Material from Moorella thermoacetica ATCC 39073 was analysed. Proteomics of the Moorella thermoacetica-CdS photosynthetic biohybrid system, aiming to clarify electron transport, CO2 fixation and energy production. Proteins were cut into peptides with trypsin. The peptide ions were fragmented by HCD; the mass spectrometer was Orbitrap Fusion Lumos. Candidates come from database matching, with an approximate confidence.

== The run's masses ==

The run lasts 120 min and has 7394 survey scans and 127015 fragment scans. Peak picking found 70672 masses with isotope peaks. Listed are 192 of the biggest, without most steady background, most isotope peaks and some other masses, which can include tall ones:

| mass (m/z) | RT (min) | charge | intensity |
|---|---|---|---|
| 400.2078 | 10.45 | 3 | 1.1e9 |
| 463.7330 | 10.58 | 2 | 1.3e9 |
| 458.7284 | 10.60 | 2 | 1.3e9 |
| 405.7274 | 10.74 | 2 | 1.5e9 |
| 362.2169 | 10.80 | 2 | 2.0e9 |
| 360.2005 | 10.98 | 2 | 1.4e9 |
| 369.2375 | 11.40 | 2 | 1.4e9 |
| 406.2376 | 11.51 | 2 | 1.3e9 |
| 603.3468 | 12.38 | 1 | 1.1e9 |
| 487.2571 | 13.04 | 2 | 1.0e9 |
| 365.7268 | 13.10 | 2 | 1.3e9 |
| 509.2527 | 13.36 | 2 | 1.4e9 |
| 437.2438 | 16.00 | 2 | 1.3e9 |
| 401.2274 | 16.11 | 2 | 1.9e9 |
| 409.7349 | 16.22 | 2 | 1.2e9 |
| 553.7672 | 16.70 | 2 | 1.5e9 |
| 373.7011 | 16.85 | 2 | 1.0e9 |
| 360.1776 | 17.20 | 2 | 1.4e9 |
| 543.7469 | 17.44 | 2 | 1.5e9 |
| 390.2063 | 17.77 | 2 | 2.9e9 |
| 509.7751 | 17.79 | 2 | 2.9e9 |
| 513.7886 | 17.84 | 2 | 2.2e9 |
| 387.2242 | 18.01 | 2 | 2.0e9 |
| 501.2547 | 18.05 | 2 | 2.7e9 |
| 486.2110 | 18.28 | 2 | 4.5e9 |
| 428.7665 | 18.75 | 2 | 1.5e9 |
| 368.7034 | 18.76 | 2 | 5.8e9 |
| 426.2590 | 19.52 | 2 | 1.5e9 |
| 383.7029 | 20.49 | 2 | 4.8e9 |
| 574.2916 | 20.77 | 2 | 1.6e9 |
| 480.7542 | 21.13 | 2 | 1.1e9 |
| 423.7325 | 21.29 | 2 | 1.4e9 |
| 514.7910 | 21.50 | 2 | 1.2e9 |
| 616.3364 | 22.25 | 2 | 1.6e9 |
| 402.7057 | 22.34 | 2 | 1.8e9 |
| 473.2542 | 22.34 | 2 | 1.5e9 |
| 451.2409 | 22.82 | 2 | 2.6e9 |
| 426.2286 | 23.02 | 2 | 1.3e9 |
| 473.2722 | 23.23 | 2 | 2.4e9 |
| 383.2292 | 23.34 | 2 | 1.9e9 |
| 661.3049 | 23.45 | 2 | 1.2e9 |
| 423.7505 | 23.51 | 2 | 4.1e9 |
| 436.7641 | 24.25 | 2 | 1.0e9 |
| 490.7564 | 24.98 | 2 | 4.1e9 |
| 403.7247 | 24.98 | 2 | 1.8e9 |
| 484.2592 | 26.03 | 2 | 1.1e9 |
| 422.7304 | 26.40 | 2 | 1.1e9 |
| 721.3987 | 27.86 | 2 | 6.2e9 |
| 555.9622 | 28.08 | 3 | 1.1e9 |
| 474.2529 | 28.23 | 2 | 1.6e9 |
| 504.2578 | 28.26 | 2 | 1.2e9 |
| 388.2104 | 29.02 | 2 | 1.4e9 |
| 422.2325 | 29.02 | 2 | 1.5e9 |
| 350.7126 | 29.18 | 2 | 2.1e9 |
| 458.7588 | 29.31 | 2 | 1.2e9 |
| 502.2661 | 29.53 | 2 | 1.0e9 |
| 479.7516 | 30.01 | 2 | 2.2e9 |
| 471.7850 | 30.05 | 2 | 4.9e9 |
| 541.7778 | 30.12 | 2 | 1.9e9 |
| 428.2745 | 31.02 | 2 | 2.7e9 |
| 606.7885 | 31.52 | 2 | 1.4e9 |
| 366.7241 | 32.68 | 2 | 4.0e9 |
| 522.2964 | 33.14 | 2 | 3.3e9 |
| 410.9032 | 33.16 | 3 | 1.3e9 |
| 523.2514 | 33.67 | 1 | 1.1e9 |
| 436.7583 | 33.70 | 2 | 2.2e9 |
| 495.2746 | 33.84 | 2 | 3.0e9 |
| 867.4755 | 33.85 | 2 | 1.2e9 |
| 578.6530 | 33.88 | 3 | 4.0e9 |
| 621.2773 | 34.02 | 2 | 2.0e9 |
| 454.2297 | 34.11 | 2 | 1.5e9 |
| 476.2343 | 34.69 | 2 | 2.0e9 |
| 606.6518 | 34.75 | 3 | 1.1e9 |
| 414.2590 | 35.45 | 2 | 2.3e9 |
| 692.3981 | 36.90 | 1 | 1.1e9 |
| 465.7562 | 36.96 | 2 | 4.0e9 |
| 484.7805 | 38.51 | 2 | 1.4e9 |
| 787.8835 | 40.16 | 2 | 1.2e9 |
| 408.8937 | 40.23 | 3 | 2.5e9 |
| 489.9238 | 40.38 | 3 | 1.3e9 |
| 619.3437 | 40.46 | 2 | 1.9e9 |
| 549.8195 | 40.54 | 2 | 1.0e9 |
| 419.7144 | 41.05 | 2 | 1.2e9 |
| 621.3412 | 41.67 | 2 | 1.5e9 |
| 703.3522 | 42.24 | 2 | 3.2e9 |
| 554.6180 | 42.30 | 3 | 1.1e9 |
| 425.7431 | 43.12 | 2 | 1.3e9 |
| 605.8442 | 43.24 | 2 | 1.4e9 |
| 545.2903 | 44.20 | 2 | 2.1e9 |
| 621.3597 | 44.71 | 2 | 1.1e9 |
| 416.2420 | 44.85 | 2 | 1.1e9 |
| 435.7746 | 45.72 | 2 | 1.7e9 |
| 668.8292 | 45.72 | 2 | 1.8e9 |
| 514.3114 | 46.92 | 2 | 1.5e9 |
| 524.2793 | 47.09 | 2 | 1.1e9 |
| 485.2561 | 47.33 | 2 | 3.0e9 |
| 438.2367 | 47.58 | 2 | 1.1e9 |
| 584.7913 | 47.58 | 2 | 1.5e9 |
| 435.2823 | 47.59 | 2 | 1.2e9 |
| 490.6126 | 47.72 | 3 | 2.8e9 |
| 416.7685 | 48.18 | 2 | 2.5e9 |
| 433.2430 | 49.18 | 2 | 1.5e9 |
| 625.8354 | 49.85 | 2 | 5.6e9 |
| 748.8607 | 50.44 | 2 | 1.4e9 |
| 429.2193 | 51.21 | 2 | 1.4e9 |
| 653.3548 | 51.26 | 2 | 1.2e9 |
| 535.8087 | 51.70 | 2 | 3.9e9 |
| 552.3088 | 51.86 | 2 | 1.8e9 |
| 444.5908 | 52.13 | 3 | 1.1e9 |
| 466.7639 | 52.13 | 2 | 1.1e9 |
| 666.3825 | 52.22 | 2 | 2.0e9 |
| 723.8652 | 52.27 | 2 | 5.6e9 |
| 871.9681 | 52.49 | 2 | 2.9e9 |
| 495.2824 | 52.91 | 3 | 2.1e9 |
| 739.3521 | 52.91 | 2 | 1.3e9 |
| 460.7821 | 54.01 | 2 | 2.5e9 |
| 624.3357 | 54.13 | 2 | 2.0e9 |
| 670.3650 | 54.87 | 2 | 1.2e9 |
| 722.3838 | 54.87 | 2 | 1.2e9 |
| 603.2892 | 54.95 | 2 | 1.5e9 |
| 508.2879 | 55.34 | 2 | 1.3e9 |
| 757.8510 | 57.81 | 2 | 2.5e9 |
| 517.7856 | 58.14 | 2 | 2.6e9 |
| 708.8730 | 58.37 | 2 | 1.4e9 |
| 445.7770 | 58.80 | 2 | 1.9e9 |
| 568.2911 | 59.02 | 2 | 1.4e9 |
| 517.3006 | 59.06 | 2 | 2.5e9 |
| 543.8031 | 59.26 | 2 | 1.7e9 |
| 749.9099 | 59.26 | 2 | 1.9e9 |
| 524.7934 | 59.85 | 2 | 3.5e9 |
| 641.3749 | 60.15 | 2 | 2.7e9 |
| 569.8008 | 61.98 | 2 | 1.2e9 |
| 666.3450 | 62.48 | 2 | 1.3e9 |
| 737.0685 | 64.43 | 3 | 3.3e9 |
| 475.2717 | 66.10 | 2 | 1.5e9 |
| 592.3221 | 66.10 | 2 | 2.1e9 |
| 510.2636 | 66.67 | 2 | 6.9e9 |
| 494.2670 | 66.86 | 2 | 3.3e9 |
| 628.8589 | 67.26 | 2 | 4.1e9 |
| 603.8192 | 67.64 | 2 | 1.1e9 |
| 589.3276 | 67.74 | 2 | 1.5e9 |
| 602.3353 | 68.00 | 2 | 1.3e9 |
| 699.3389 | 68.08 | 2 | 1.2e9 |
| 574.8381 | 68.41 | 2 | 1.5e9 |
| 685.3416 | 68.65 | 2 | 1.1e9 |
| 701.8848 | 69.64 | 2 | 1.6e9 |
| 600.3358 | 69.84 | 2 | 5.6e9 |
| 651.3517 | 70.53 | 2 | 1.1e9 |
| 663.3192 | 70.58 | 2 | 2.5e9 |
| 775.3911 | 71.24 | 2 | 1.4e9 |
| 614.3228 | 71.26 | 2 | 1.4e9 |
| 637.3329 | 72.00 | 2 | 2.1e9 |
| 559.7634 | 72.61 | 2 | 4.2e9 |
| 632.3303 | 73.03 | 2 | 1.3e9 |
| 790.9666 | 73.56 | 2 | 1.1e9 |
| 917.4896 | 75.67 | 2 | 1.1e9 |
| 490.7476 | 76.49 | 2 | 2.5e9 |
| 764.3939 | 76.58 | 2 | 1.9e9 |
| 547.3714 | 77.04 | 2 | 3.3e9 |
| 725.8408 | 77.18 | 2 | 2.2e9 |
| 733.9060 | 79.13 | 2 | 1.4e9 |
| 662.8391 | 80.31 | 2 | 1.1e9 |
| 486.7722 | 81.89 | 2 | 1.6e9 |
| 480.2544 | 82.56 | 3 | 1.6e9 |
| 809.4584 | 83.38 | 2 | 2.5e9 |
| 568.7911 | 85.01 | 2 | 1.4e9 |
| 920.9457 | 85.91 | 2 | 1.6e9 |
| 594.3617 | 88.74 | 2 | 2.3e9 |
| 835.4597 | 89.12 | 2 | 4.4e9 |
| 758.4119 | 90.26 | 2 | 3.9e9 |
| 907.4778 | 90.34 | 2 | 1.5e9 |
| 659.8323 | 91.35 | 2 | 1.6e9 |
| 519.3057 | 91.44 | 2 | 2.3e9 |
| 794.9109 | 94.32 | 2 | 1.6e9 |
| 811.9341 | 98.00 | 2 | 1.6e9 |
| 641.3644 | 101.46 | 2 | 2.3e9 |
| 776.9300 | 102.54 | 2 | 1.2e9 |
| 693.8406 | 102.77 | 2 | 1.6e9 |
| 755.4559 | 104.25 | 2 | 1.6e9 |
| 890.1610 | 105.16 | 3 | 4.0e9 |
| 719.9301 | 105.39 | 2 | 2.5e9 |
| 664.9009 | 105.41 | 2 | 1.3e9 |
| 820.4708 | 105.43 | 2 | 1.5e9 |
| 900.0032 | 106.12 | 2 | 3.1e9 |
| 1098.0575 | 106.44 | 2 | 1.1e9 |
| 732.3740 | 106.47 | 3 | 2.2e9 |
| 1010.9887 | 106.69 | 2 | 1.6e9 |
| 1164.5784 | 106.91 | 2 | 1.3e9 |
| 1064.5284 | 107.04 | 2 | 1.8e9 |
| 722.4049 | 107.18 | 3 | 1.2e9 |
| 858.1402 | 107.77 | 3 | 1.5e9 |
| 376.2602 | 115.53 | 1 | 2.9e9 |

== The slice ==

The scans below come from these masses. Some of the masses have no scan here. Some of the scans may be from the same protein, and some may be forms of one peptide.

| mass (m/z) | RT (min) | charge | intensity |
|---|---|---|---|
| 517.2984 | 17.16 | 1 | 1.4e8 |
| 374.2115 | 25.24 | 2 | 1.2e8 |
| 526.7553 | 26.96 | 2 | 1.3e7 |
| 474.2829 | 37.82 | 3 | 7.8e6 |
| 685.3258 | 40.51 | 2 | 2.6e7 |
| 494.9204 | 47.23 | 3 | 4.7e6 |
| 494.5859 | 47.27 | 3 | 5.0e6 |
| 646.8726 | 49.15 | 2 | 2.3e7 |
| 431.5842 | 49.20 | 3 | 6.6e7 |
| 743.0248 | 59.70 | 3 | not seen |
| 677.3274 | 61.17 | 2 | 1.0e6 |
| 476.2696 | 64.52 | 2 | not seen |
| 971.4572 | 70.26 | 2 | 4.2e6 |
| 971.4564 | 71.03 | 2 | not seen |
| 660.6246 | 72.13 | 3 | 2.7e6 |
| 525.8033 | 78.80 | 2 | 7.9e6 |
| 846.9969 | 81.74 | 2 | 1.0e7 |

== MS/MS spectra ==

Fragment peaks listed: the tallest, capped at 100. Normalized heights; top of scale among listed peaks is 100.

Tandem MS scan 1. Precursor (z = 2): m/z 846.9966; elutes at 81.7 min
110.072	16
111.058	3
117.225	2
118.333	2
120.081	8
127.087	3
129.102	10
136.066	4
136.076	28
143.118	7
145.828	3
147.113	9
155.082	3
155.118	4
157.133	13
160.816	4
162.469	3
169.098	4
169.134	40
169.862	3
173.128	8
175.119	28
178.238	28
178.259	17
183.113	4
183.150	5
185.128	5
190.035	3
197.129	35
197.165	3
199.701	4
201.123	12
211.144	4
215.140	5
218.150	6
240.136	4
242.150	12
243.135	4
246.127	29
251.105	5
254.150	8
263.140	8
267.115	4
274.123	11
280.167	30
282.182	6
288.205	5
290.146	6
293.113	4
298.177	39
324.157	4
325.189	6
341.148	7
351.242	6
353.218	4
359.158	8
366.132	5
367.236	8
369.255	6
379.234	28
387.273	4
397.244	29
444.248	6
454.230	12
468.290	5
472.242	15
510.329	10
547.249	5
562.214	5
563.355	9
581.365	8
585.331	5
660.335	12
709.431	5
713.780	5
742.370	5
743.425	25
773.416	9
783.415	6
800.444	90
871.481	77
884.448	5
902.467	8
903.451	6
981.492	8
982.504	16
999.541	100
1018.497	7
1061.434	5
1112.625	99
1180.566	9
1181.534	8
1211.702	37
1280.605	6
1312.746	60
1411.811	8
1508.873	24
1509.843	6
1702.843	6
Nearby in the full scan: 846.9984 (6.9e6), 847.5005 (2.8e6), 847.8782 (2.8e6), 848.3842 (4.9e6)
Top hit: AIPVTVIQAGPC[Carbamidomethyl]VVIR
Estimated probability: 99%
From: Large ribosomal subunit protein uL3 (rplC, Q2RFP7)
Annotated peaks: 175.119 (y1+), 288.205 (y2+), 387.273 (y3+), 743.425 (y6+), 800.444 (y7+), 871.481 (y8+), 999.541 (y9+), 1112.625 (y10+), 1211.702 (y11+), 1312.746 (y12+), 1411.811 (y13+), 1508.873 (y14+), 185.128 (b2+), 282.182 (b3+), 581.365 (b6+), 783.415 (y7-NH3+), 982.504 (y9-NH3+), 563.355 (b6-H2O+), 157.133 (a2+), 127.087 (internal-GP-CO), 155.082 (internal-GP), 169.134 (internal-PV-CO), 173.128 (internal-VT-CO), 183.113 (internal-VT-H2O), 183.150 (internal-IP-CO), 197.129 (internal-PV), 201.123 (internal-VT), 211.144 (internal-IP), 242.150 (internal-IQ), 280.167 (internal-PVT-H2O), 298.177 (internal-PVT), 397.244 (internal-PVTV), 510.329 (internal-PVTVI)

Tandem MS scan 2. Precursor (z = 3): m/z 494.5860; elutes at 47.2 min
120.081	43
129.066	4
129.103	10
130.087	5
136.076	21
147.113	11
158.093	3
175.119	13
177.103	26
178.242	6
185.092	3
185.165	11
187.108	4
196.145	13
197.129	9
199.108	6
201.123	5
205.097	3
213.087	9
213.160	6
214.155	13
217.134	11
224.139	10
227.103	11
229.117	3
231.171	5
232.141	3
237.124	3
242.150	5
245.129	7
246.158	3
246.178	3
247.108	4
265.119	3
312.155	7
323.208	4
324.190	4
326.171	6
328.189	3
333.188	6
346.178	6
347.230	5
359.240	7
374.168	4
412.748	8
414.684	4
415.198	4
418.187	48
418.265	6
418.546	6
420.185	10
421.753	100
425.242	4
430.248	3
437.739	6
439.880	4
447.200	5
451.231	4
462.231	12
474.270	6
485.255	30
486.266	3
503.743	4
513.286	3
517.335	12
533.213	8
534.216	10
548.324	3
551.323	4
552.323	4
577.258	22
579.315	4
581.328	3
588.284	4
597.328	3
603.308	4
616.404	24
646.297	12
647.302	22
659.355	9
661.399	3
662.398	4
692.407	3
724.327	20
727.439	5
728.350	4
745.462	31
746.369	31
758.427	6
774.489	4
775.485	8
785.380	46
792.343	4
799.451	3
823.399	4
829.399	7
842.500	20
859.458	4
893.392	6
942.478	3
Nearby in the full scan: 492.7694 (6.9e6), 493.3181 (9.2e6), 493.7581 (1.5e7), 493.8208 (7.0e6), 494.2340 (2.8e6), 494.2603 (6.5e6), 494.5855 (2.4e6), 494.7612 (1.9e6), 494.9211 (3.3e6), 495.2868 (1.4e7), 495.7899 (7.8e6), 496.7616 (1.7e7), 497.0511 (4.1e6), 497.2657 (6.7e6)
Top hit: KIGMTQVFDETGR
Estimated probability: 99%
From: Large ribosomal subunit protein uL3 (rplC, Q2RFP7)
Annotated peaks: 175.119 (y1+), 232.141 (y2+), 333.188 (y3+), 462.231 (y4+), 577.258 (y5+), 724.327 (y6+), 823.399 (y7+), 430.248 (b4+), 659.355 (b6+), 758.427 (b7+), 158.093 (y1-NH3+), 513.286 (b5-H2O+), 120.081 (immonium F)
Probably co-isolated: FPEVVATVK, 2+, precursor 495.29. Ions: 147.113 (y1+), 245.129 (b2+), 347.230 (y3+), 418.265 (y4+), 517.335 (y5+), 616.404 (y6+), 842.500 (y8+)

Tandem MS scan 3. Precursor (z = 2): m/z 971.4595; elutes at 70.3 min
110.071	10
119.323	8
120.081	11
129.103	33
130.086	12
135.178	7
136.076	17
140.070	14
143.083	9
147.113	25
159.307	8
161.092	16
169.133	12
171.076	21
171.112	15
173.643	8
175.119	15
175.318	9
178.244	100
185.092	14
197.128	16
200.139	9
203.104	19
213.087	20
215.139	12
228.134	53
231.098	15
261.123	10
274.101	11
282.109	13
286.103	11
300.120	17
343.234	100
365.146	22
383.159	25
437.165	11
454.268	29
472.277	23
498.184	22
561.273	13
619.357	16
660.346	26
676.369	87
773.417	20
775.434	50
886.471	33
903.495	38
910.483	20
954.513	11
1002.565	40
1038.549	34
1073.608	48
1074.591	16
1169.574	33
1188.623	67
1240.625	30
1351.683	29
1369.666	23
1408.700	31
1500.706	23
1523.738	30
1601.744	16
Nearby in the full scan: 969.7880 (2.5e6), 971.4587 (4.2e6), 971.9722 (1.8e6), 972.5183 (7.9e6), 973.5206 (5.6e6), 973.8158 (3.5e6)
Top hit: ETSTDGYDAVQVGFEPVK
Estimated probability: 99%
From: Large ribosomal subunit protein uL3 (rplC, Q2RFP7)
Annotated peaks: 147.113 (y1+), 343.234 (y3+), 472.277 (y4+), 676.369 (y6+), 775.434 (y7+), 903.495 (y8+), 1002.565 (y9+), 1073.608 (y10+), 1188.623 (y11+), 1351.683 (y12+), 1408.700 (y13+), 1523.738 (y14+), 231.098 (b2+), 129.103 (y1-H2O+), 130.086 (y1-NH3+), 454.268 (y4-H2O+), 886.471 (y8-NH3+), 213.087 (b2-H2O+), 300.120 (b3-H2O+), 203.104 (a2+), 169.133 (internal-PV-CO), 171.112 (internal-AV), 197.128 (internal-PV), 274.101 (internal-TDG), 437.165 (internal-TDGY), 120.081 (immonium F), 136.076 (immonium Y)
Probably co-isolated: INITMEAMQHLGNNTVR, 2+, precursor 971.48. Ions: 175.119 (y1+), 228.134 (b2+), 660.346 (y6+), 910.483 (y8+), 1038.549 (y9+), 1240.625 (y11+), 1369.666 (y12+), 1500.706 (y13+), 1601.744 (y14+)

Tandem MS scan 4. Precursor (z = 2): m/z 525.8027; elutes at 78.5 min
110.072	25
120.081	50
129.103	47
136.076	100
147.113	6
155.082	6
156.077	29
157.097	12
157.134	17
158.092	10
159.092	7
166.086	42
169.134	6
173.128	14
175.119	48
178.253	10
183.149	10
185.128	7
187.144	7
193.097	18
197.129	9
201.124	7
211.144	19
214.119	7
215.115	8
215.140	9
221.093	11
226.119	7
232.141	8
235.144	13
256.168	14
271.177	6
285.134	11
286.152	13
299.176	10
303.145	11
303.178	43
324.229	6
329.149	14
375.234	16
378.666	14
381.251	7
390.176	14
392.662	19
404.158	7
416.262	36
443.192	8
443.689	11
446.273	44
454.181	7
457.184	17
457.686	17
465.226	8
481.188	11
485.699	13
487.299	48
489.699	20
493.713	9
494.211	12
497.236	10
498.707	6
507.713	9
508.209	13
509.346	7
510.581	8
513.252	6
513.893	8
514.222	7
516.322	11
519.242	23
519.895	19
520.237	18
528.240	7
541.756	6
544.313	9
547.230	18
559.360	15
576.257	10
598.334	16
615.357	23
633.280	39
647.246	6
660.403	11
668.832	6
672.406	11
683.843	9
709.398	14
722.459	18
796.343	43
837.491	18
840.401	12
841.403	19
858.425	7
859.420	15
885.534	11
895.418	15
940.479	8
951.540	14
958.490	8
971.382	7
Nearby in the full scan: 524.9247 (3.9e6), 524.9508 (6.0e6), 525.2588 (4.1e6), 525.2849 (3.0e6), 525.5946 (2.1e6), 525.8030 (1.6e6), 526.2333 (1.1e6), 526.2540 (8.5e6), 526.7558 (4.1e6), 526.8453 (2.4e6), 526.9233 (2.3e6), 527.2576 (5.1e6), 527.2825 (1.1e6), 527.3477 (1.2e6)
Top hit: VNKPLLGYF
Estimated probability: 55%
Not ruled out: something else - 45%
From: Large ribosomal subunit protein uL3 (rplC, Q2RFP7), if the peptide is right
Annotated peaks: 166.086 (y1+), 329.149 (y2+), 709.398 (y6+), 837.491 (y7+), 951.540 (y8+), 214.119 (b2+), 722.459 (b7+), 885.534 (b8+), 120.081 (immonium F), 136.076 (immonium Y)

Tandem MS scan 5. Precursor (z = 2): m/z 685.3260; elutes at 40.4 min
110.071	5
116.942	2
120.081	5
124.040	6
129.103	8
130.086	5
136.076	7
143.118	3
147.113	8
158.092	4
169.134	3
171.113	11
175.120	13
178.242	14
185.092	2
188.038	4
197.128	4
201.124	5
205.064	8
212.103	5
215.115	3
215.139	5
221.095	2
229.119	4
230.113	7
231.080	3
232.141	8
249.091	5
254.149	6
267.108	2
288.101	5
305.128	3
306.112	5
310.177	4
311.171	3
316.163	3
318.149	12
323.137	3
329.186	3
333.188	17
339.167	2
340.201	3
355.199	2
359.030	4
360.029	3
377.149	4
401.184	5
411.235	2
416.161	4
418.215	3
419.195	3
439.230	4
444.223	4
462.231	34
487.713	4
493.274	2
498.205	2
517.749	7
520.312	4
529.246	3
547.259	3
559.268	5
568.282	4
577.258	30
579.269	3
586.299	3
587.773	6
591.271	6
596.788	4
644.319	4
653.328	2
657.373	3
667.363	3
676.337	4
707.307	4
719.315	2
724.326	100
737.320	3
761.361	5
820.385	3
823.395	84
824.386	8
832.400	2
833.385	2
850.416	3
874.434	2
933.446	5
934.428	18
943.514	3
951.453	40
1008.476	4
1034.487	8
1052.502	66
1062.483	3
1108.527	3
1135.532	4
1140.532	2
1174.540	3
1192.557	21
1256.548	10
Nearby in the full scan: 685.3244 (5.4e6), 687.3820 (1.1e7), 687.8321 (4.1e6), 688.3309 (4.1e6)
Relative to scan 2, the neutral mass is about 112.10 Da lighter. The peaks in common include scan 2's y1+, y2+, y3+, y4+, y5+, y6+ and y7+. Shifted by that mass: that scan's b4+ to 318.149 (b3+ here), b6+ to 547.259 (b5+ here).
Top hit: IGM[Oxidation]TQVFDETGR
Estimated probability: 99%
From: Large ribosomal subunit protein uL3 (rplC, Q2RFP7)
Annotated peaks: 175.120 (y1+), 232.141 (y2+), 333.188 (y3+), 462.231 (y4+), 577.258 (y5+), 724.326 (y6+), 823.395 (y7+), 951.453 (y8+), 1052.502 (y9+), 1256.548 (y11+), 171.113 (b2+), 318.149 (b3+), 419.195 (b4+), 547.259 (b5+), 158.092 (y1-NH3+), 215.115 (y2-NH3+), 316.163 (y3-NH3+), 444.223 (y4-H2O+), 707.307 (y6-NH3+), 933.446 (y8-H2O+), 934.428 (y8-NH3+), 1034.487 (y9-H2O+), 517.749 (y9-H2O++), 1135.532 (y10-CH4SO+), 591.271 (y10-H2O++), 1192.557 (y11-CH4SO+), 254.149 (b3-CH4SO+), 355.199 (b4-CH4SO+), 401.184 (b4-H2O+), 529.246 (b5-H2O+), 143.118 (a2+), 653.328 (prec-CH4SO++), 205.064 (internal-GM[Oxidation]), 212.103 (internal-TQ-H2O), 221.095 (internal-M[Oxidation]T-CO), 230.113 (internal-TQ), 231.080 (internal-M[Oxidation]T-H2O), 249.091 (internal-M[Oxidation]T), 288.101 (internal-GM[Oxidation]T-H2O), 306.112 (internal-GM[Oxidation]T), 377.149 (internal-M[Oxidation]TQ), 120.081 (immonium F)

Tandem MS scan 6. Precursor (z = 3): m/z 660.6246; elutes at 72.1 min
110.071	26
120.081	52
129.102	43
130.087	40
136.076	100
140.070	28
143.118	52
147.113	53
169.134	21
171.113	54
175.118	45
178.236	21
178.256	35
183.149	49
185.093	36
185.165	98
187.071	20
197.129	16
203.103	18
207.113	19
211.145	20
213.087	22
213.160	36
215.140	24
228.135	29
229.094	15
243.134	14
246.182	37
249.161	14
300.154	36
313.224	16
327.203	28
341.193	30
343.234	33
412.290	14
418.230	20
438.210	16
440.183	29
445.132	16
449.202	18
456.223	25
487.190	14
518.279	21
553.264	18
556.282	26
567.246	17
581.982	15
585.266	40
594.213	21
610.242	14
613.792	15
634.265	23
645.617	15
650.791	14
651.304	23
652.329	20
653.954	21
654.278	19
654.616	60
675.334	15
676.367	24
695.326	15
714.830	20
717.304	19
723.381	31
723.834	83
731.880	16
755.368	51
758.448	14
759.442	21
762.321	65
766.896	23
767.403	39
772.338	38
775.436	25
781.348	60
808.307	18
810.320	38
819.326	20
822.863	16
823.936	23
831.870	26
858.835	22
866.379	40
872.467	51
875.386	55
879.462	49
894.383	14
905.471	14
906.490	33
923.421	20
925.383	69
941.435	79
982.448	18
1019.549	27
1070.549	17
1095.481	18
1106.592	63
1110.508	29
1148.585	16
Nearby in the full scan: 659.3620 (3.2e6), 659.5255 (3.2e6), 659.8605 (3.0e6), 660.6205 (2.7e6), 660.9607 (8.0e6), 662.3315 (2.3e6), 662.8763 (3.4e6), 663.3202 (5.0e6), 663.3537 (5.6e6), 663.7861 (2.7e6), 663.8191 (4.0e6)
Top hit: none found

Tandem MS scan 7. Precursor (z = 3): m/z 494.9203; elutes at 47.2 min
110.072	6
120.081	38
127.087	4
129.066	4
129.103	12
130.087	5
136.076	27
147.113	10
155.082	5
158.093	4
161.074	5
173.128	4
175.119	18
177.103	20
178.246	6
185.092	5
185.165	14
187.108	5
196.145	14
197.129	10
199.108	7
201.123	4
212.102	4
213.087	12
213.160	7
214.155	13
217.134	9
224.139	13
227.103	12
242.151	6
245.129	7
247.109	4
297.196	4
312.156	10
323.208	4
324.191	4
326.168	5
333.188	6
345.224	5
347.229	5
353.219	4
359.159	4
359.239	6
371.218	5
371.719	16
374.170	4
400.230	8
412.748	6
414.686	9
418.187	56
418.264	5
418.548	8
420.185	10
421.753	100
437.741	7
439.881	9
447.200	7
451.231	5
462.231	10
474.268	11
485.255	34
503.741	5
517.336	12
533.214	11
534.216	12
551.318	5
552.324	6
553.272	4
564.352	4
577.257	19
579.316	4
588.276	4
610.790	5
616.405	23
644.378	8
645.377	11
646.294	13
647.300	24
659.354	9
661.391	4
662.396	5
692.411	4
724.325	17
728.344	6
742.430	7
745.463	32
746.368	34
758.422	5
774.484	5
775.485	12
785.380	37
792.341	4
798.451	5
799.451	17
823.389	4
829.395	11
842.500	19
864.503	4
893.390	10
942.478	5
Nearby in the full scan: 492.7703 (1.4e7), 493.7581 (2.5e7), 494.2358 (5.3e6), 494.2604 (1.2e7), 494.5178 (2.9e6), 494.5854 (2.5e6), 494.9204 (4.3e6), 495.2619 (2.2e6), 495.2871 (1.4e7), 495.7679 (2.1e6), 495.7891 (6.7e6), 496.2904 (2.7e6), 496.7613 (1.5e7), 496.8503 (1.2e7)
Top hit: KIGMTQVFDETGR at M+1
Estimated probability: 90%
From: Large ribosomal subunit protein uL3 (rplC, Q2RFP7)
Annotated peaks: 175.119 (y1+), 333.188 (y3+), 462.231 (y4+), 577.257 (y5+), 724.325 (y6+), 823.389 (y7+), 659.354 (b6+), 758.422 (b7+), 158.093 (y1-NH3+), 120.081 (immonium F)

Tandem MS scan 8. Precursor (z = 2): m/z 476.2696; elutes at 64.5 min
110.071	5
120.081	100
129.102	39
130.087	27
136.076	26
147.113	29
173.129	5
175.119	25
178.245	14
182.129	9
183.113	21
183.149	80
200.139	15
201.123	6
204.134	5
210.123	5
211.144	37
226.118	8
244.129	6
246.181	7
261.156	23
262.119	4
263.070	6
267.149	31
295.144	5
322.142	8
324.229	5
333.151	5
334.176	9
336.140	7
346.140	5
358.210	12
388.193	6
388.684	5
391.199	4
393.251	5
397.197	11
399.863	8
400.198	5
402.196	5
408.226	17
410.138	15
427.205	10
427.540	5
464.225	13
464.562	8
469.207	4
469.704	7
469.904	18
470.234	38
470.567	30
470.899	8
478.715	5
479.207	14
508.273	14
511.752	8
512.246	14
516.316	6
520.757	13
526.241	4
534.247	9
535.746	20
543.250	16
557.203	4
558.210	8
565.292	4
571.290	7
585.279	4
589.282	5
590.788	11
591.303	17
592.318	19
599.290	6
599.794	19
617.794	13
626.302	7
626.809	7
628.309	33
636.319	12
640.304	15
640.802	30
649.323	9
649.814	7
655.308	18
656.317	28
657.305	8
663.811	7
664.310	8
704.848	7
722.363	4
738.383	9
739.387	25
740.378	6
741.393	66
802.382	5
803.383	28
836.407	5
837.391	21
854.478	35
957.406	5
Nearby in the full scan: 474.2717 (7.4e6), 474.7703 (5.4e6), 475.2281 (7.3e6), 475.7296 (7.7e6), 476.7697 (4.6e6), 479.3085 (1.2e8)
Top hit: PLLGYFNK
Estimated probability: 99%
From: Large ribosomal subunit protein uL3 (rplC, Q2RFP7)
Annotated peaks: 147.113 (y1+), 261.156 (y2+), 408.226 (y3+), 571.290 (y4+), 628.309 (y5+), 741.393 (y6+), 854.478 (y7+), 211.144 (b2+), 324.229 (b3+), 129.102 (y1-H2O+), 130.087 (y1-NH3+), 244.129 (y2-NH3+), 391.199 (y3-NH3+), 183.149 (a2+), 334.176 (internal-LGY), 120.081 (immonium F), 136.076 (immonium Y)

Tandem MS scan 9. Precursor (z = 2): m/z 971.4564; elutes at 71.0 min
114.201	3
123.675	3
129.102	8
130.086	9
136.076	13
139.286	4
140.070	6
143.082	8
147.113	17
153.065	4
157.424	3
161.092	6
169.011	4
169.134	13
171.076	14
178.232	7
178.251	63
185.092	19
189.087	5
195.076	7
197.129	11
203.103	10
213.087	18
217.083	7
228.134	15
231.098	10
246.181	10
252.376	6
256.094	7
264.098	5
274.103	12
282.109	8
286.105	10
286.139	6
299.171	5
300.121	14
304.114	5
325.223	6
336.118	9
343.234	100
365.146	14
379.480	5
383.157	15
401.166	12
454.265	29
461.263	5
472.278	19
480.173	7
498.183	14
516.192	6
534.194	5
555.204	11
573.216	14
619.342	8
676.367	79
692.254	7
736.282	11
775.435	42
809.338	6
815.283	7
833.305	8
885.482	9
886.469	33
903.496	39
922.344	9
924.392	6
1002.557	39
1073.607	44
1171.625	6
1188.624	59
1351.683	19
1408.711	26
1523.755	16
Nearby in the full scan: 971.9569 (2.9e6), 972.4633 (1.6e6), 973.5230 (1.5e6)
Same precursor as scan 3. Recurring here: scan 3's y7+, y8+, y9+, y10+, y11+, y12+, y13+ and y14+.
Top hit: ETSTDGYDAVQVGFEPVK
Estimated probability: 99%
From: Large ribosomal subunit protein uL3 (rplC, Q2RFP7)
Annotated peaks: 147.113 (y1+), 246.181 (y2+), 343.234 (y3+), 472.278 (y4+), 619.342 (y5+), 676.367 (y6+), 775.435 (y7+), 903.496 (y8+), 1002.557 (y9+), 1073.607 (y10+), 1188.624 (y11+), 1351.683 (y12+), 1408.711 (y13+), 1523.755 (y14+), 231.098 (b2+), 129.102 (y1-H2O+), 130.086 (y1-NH3+), 325.223 (y3-H2O+), 454.265 (y4-H2O+), 885.482 (y8-H2O+), 886.469 (y8-NH3+), 213.087 (b2-H2O+), 300.121 (b3-H2O+), 401.166 (b4-H2O+), 516.192 (b5-H2O+), 573.216 (b6-H2O+), 736.282 (b7-H2O+), 922.344 (b9-H2O+), 203.103 (a2+), 161.092 (internal-TS-CO), 169.134 (internal-PV-CO), 171.076 (internal-TS-H2O), 189.087 (internal-TS), 197.129 (internal-PV), 217.083 (internal-TD), 228.134 (internal-VQ), 256.094 (internal-TDG-H2O), 274.103 (internal-TDG), 286.105 (internal-STD-H2O), 286.139 (internal-DAV), 299.171 (internal-AVQ), 304.114 (internal-STD), 336.118 (internal-DGY), 136.076 (immonium Y)

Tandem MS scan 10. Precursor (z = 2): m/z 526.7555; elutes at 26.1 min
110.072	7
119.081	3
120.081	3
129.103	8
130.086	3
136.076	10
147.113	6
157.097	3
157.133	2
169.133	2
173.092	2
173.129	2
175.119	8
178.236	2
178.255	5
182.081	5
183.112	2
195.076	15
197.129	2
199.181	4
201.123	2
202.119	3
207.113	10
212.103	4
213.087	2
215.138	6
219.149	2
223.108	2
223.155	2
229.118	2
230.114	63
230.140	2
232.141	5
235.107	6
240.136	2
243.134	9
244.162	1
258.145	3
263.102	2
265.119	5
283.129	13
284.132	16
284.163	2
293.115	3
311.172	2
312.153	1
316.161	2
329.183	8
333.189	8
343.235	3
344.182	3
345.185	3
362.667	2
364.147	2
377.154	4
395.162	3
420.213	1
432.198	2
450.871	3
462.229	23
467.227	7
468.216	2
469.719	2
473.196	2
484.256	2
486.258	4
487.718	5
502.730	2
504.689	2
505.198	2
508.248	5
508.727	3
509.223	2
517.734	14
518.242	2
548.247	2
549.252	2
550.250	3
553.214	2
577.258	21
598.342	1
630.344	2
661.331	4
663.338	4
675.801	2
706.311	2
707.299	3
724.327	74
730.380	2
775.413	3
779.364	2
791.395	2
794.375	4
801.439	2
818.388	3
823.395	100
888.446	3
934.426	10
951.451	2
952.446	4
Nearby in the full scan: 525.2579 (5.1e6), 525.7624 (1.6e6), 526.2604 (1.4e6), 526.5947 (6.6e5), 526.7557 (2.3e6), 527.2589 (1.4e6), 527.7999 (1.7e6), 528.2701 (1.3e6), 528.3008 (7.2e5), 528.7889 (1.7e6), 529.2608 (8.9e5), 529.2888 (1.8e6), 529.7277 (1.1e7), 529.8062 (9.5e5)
Relative to scan 2, this peptide measures about 429.24 Da lighter. Shared peaks include scan 2's y1+, y2+, y3+, y4+, y5+, y6+ and y7+. Moved by the same mass: that scan's b6+ to 230.114 (b2+ here), b7+ to 329.183 (b3+ here).
Top hit: TQVFDETGR
Estimated probability: 99%
From: Large ribosomal subunit protein uL3 (rplC, Q2RFP7)
Annotated peaks: 175.119 (y1+), 232.141 (y2+), 333.189 (y3+), 462.229 (y4+), 577.258 (y5+), 724.327 (y6+), 362.667 (y6++), 823.395 (y7+), 951.451 (y8+), 230.114 (b2+), 329.183 (b3+), 316.161 (y3-NH3+), 223.108 (y4-NH3++), 706.311 (y6-H2O+), 707.299 (y6-NH3+), 934.426 (y8-NH3+), 467.227 (y8-H2O++), 212.103 (b2-H2O+), 213.087 (b2-NH3+), 311.172 (b3-H2O+), 312.153 (b3-NH3+), 202.119 (a2+), 518.242 (prec-NH3++), 235.107 (internal-FD-CO), 263.102 (internal-FD), 120.081 (immonium F)

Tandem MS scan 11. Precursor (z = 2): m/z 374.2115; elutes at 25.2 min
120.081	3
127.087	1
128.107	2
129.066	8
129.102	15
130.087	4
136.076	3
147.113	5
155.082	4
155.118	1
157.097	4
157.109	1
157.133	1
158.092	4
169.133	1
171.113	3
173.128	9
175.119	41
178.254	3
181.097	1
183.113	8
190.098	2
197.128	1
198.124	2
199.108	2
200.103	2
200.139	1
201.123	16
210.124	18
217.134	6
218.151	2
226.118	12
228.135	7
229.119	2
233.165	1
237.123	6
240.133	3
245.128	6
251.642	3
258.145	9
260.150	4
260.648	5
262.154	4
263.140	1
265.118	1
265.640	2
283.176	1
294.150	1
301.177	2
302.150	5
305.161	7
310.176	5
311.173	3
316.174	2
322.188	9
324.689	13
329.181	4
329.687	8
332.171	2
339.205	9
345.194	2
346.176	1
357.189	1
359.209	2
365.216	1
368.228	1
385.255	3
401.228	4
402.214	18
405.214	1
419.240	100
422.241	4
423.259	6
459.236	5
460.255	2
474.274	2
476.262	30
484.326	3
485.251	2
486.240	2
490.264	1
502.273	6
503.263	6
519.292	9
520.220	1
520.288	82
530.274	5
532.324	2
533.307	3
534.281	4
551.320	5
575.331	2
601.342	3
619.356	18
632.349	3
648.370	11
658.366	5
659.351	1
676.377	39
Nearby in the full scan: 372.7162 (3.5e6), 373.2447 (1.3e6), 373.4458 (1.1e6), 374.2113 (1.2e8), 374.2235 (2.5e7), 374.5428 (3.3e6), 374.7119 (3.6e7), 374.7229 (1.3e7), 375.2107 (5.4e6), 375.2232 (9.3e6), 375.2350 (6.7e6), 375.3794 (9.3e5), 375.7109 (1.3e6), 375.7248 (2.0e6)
Top hit: AGVTPFR
Estimated probability: 99%
From: Large ribosomal subunit protein uL3 (rplC, Q2RFP7)
Annotated peaks: 175.119 (y1+), 322.188 (y2+), 419.240 (y3+), 520.288 (y4+), 260.648 (y4++), 619.356 (y5+), 676.377 (y6+), 129.066 (b2+), 228.135 (b3+), 329.181 (b4+), 157.109 (y1-H2O+), 158.092 (y1-NH3+), 305.161 (y2-NH3+), 401.228 (y3-H2O+), 402.214 (y3-NH3+), 502.273 (y4-H2O+), 503.263 (y4-NH3+), 251.642 (y4-H2O++), 601.342 (y5-H2O+), 301.177 (y5-H2O++), 658.366 (y6-H2O+), 659.351 (y6-NH3+), 329.687 (y6-H2O++), 210.124 (b3-H2O+), 311.173 (b4-H2O+), 200.139 (a3+), 129.102 (internal-GV-CO), 157.097 (internal-GV), 171.113 (internal-TP-CO), 173.128 (internal-VT-CO), 181.097 (internal-TP-H2O), 183.113 (internal-VT-H2O), 199.108 (internal-TP), 201.123 (internal-VT), 217.134 (internal-PF-CO), 240.133 (internal-GVT-H2O), 245.128 (internal-PF), 258.145 (internal-GVT), 346.176 (internal-TPF), 120.081 (immonium F)

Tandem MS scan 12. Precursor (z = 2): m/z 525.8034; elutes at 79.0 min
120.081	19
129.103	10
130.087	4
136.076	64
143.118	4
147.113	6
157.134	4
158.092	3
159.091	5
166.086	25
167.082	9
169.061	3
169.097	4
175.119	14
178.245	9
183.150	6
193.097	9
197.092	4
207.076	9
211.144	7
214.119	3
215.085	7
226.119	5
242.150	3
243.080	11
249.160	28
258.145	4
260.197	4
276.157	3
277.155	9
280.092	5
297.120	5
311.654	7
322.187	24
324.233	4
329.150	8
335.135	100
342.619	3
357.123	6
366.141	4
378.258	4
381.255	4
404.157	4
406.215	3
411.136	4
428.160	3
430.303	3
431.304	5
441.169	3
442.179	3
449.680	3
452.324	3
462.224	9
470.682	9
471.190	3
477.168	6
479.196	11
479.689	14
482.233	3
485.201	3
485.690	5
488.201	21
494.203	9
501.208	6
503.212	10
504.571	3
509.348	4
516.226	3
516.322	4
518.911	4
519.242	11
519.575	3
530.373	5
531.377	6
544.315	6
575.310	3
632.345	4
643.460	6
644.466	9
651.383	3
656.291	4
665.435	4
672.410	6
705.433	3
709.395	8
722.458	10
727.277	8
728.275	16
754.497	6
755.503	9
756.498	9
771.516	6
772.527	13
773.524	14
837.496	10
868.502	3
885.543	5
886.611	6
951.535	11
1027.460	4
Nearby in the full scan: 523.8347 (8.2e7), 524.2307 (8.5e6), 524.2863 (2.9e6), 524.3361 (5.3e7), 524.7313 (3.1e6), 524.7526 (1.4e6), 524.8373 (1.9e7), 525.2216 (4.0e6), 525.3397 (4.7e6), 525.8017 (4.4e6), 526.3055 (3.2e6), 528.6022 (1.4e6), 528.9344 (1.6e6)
Top hit: VNKPLLGYF
Estimated probability: 80%
Not ruled out: something else - 20%
From: Large ribosomal subunit protein uL3 (rplC, Q2RFP7), if the peptide is right
Annotated peaks: 166.086 (y1+), 329.150 (y2+), 709.395 (y6+), 837.496 (y7+), 951.535 (y8+), 214.119 (b2+), 665.435 (b6+), 722.458 (b7+), 197.092 (b2-NH3+), 705.433 (b7-NH3+), 868.502 (b8-NH3+), 452.324 (internal-KPLL), 544.315 (internal-PLLGY), 120.081 (immonium F), 136.076 (immonium Y)

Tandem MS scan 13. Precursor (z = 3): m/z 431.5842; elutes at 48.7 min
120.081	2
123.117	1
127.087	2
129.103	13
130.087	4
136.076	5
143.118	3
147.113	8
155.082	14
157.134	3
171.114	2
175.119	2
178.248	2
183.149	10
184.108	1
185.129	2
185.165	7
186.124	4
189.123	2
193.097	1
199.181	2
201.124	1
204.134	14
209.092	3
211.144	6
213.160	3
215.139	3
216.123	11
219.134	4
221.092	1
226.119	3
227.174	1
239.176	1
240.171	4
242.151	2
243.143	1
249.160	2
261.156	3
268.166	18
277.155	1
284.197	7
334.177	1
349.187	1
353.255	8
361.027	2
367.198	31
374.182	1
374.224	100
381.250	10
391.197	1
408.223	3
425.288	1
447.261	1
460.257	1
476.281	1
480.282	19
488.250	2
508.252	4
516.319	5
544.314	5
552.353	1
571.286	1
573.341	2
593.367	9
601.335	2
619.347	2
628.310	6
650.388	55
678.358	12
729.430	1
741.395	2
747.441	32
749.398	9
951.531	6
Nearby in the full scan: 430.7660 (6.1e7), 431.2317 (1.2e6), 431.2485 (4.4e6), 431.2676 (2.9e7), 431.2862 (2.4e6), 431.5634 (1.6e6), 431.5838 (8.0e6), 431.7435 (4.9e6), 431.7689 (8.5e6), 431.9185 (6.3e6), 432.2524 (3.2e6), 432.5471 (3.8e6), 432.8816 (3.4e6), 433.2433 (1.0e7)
Against scan 8, the neutral mass is about 341.21 Da heavier. The peaks in common include scan 8's y1+, y2+, y3+, y4+, y5+ and y6+. Moved by the same mass: that scan's b2+ to 552.353 (b5+ here).
Top hit: VNKPLLGYFNK
Estimated probability: 90%
From: Large ribosomal subunit protein uL3 (rplC, Q2RFP7)
Annotated peaks: 147.113 (y1+), 261.156 (y2+), 408.223 (y3+), 571.286 (y4+), 628.310 (y5+), 741.395 (y6+), 951.531 (y8+), 552.353 (b5+), 129.103 (y1-H2O+), 130.087 (y1-NH3+), 243.143 (y2-H2O+), 391.197 (y3-NH3+), 268.166 (b5-NH3++), 186.124 (a2+), 120.081 (immonium F), 136.076 (immonium Y)
Probably co-isolated: LPGIIYGK, 2+, precursor 430.77. Ions: 204.134 (y2+), 211.144 (b2+), 367.198 (y3+), 381.250 (b4+), 480.282 (y4+), 593.367 (y5+), 650.388 (y6+), 747.441 (y7+)

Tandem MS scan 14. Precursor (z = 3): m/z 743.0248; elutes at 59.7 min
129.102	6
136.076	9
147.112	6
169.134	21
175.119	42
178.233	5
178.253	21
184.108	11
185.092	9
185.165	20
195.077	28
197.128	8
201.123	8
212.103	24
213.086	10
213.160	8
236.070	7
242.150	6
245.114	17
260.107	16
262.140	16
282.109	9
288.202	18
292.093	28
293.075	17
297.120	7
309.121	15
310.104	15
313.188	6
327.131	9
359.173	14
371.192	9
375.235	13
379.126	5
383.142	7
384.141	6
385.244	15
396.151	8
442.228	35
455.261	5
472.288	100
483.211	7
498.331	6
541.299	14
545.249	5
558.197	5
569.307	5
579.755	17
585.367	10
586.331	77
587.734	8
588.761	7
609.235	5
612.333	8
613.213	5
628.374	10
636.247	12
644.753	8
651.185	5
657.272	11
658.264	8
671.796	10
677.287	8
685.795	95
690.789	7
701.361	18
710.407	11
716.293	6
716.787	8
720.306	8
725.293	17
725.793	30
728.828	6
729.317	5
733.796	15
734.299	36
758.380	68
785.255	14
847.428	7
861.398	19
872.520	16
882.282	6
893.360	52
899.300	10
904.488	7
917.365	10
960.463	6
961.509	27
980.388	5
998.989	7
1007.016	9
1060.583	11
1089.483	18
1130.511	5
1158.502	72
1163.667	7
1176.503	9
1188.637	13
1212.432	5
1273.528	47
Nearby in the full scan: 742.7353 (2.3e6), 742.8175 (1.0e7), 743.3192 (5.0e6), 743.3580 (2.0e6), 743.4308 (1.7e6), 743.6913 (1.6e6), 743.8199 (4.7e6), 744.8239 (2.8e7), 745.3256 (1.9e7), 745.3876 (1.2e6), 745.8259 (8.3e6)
Against scan 3, this peptide measures about 285.15 Da heavier. Shifted by that mass: scan 3's y3+ to 628.374 (y5+ here), y6+ to 961.509 (y8+ here), y7+ to 1060.583 (y9+ here), y8+ to 1188.637 (y10+ here).
Top hit: ETSTDGYDAVQVGFEPVKER
Estimated probability: 85%
Not ruled out: something else - 15%
From: Large ribosomal subunit protein uL3 (rplC, Q2RFP7)
Annotated peaks: 175.119 (y1+), 628.374 (y5+), 904.488 (y7+), 961.509 (y8+), 1060.583 (y9+), 1188.637 (y10+), 847.428 (y15++), 998.989 (y18++), 213.086 (b2-H2O+), 136.076 (immonium Y)

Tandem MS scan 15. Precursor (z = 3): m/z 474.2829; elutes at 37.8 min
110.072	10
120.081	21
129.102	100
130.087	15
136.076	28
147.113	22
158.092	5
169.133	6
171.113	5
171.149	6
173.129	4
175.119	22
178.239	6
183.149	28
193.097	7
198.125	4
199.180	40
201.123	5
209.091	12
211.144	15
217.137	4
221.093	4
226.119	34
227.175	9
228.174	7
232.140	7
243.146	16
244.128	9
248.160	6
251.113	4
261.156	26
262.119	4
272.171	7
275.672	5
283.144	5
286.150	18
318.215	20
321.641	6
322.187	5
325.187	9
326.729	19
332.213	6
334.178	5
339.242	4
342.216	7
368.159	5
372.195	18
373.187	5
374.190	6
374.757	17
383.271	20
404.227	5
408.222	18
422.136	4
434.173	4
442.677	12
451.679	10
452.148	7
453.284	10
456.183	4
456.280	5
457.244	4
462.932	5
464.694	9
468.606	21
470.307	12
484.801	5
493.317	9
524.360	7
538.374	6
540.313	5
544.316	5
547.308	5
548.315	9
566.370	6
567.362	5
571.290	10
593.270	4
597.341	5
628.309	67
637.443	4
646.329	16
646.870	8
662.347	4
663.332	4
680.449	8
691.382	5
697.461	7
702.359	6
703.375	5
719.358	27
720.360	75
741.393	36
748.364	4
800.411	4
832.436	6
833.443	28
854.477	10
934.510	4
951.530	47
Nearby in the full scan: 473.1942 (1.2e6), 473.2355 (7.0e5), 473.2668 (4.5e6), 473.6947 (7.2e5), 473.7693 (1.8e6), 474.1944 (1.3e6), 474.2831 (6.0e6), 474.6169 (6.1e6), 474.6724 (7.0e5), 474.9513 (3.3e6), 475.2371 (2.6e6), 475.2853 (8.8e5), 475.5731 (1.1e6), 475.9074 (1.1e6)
Against scan 13, this peptide measures about 128.10 Da heavier. The peaks in common include that scan's y1+, y2+, y3+, y4+, y5+, y6+ and y8+. Shifted by that mass: scan 13's b5+ to 680.449 (b6+ here).
Top hit: KVNKPLLGYFNK
Estimated probability: 99%
From: Large ribosomal subunit protein uL3 (rplC, Q2RFP7)
Annotated peaks: 147.113 (y1+), 261.156 (y2+), 408.222 (y3+), 571.290 (y4+), 286.150 (y4++), 628.309 (y5+), 741.393 (y6+), 854.477 (y7+), 951.530 (y8+), 540.313 (y9++), 597.341 (y10++), 646.870 (y11++), 228.174 (b2+), 342.216 (b3+), 470.307 (b4+), 567.362 (b5+), 680.449 (b6+), 129.102 (y1-H2O+), 130.087 (y1-NH3+), 243.146 (y2-H2O+), 244.128 (y2-NH3+), 934.510 (y8-NH3+), 211.144 (b2-NH3+), 325.187 (b3-NH3+), 453.284 (b4-NH3+), 275.672 (b5-NH3++), 332.213 (b6-NH3++), 468.606 (prec-NH3+++), 334.178 (internal-LGY), 339.242 (internal-KPL), 368.159 (internal-GYF), 544.316 (internal-PLLGY), 691.382 (internal-PLLGYF), 120.081 (immonium F), 136.076 (immonium Y)

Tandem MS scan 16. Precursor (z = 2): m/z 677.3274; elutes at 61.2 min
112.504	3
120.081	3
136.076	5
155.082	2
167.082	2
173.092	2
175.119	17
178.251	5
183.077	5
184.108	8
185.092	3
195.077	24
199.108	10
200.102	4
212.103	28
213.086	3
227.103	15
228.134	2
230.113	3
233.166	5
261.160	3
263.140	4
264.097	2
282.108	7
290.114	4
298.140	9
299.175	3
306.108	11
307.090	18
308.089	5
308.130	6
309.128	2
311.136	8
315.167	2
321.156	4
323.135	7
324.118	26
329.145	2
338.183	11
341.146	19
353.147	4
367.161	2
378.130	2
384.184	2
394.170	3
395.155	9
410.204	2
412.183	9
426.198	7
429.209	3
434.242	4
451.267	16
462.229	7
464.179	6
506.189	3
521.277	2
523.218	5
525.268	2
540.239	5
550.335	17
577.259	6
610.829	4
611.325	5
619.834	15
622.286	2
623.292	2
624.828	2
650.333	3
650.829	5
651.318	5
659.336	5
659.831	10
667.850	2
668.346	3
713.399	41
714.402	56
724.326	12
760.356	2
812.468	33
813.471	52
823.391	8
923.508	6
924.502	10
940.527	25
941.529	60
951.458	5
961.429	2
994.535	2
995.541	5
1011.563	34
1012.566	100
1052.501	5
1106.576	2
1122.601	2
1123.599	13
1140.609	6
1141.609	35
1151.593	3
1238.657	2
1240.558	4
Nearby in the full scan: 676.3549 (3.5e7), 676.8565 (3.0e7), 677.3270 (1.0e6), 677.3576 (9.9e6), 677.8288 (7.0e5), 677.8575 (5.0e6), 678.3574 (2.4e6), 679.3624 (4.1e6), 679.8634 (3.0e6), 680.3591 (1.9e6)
Relative to scan 5, this peptide measures about 16.00 Da lighter. Recurring here: scan 5's y1+, y4+, y5+, y6+, y7+, y8+ and y9+. Moved by the same mass: that scan's y11+ to 1240.558.
Top hit: IGMTQVFDETGR
Estimated probability: 90%
From: Large ribosomal subunit protein uL3 (rplC, Q2RFP7)
Annotated peaks: 175.119 (y1+), 462.229 (y4+), 577.259 (y5+), 724.326 (y6+), 823.391 (y7+), 951.458 (y8+), 1052.501 (y9+), 1240.558 (y11+), 760.356 (b7-NH3+), 120.081 (immonium F)
Probably co-isolated: NPEAQVYVLYR, 2+, precursor 676.35. Ions: 212.103 (b2+), 338.183 (y2+), 341.146 (b3+), 412.183 (b4+), 451.267 (y3+), 540.239 (b5+), 550.335 (y4+), 713.399 (y5+), 812.468 (y6+), 940.527 (y7+), 1011.563 (y8+), 1140.609 (y9+)

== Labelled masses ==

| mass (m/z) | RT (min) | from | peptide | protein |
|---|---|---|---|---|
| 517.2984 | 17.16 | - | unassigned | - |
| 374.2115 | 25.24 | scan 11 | AGVTPFR | rplC |
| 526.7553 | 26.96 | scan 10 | TQVFDETGR | rplC |
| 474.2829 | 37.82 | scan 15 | KVNKPLLGYFNK | rplC |
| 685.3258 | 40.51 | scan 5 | IGM[Oxidation]TQVFDETGR | rplC |
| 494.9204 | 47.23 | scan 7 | KIGMTQVFDETGR at M+1 | rplC |
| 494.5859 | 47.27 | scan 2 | KIGMTQVFDETGR | rplC |
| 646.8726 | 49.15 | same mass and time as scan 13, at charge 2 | VNKPLLGYFNK | rplC |
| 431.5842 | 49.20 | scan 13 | VNKPLLGYFNK | rplC |
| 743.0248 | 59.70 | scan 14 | ETSTDGYDAVQVGFEPVKER | rplC |
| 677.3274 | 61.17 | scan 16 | IGMTQVFDETGR | rplC |
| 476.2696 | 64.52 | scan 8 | PLLGYFNK | rplC |
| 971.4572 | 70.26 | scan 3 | ETSTDGYDAVQVGFEPVK | rplC |
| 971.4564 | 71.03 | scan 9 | ETSTDGYDAVQVGFEPVK | rplC |
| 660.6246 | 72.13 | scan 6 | unassigned | - |
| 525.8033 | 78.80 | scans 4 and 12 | VNKPLLGYF (uncertain) | rplC, if the peptide is right |
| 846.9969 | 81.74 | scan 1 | AIPVTVIQAGPC[Carbamidomethyl]VVIR | rplC |

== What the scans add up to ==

- Scans 1, 2, 3, 5, 7, 8, 9, 10, 11, 13, 14, 15 and 16: 10 peptides of Large ribosomal subunit protein uL3 (rplC, Q2RFP7). These scans cover residues 9-37 and 40-78 of its 209 residues. Scans 4 and 12 may belong here too.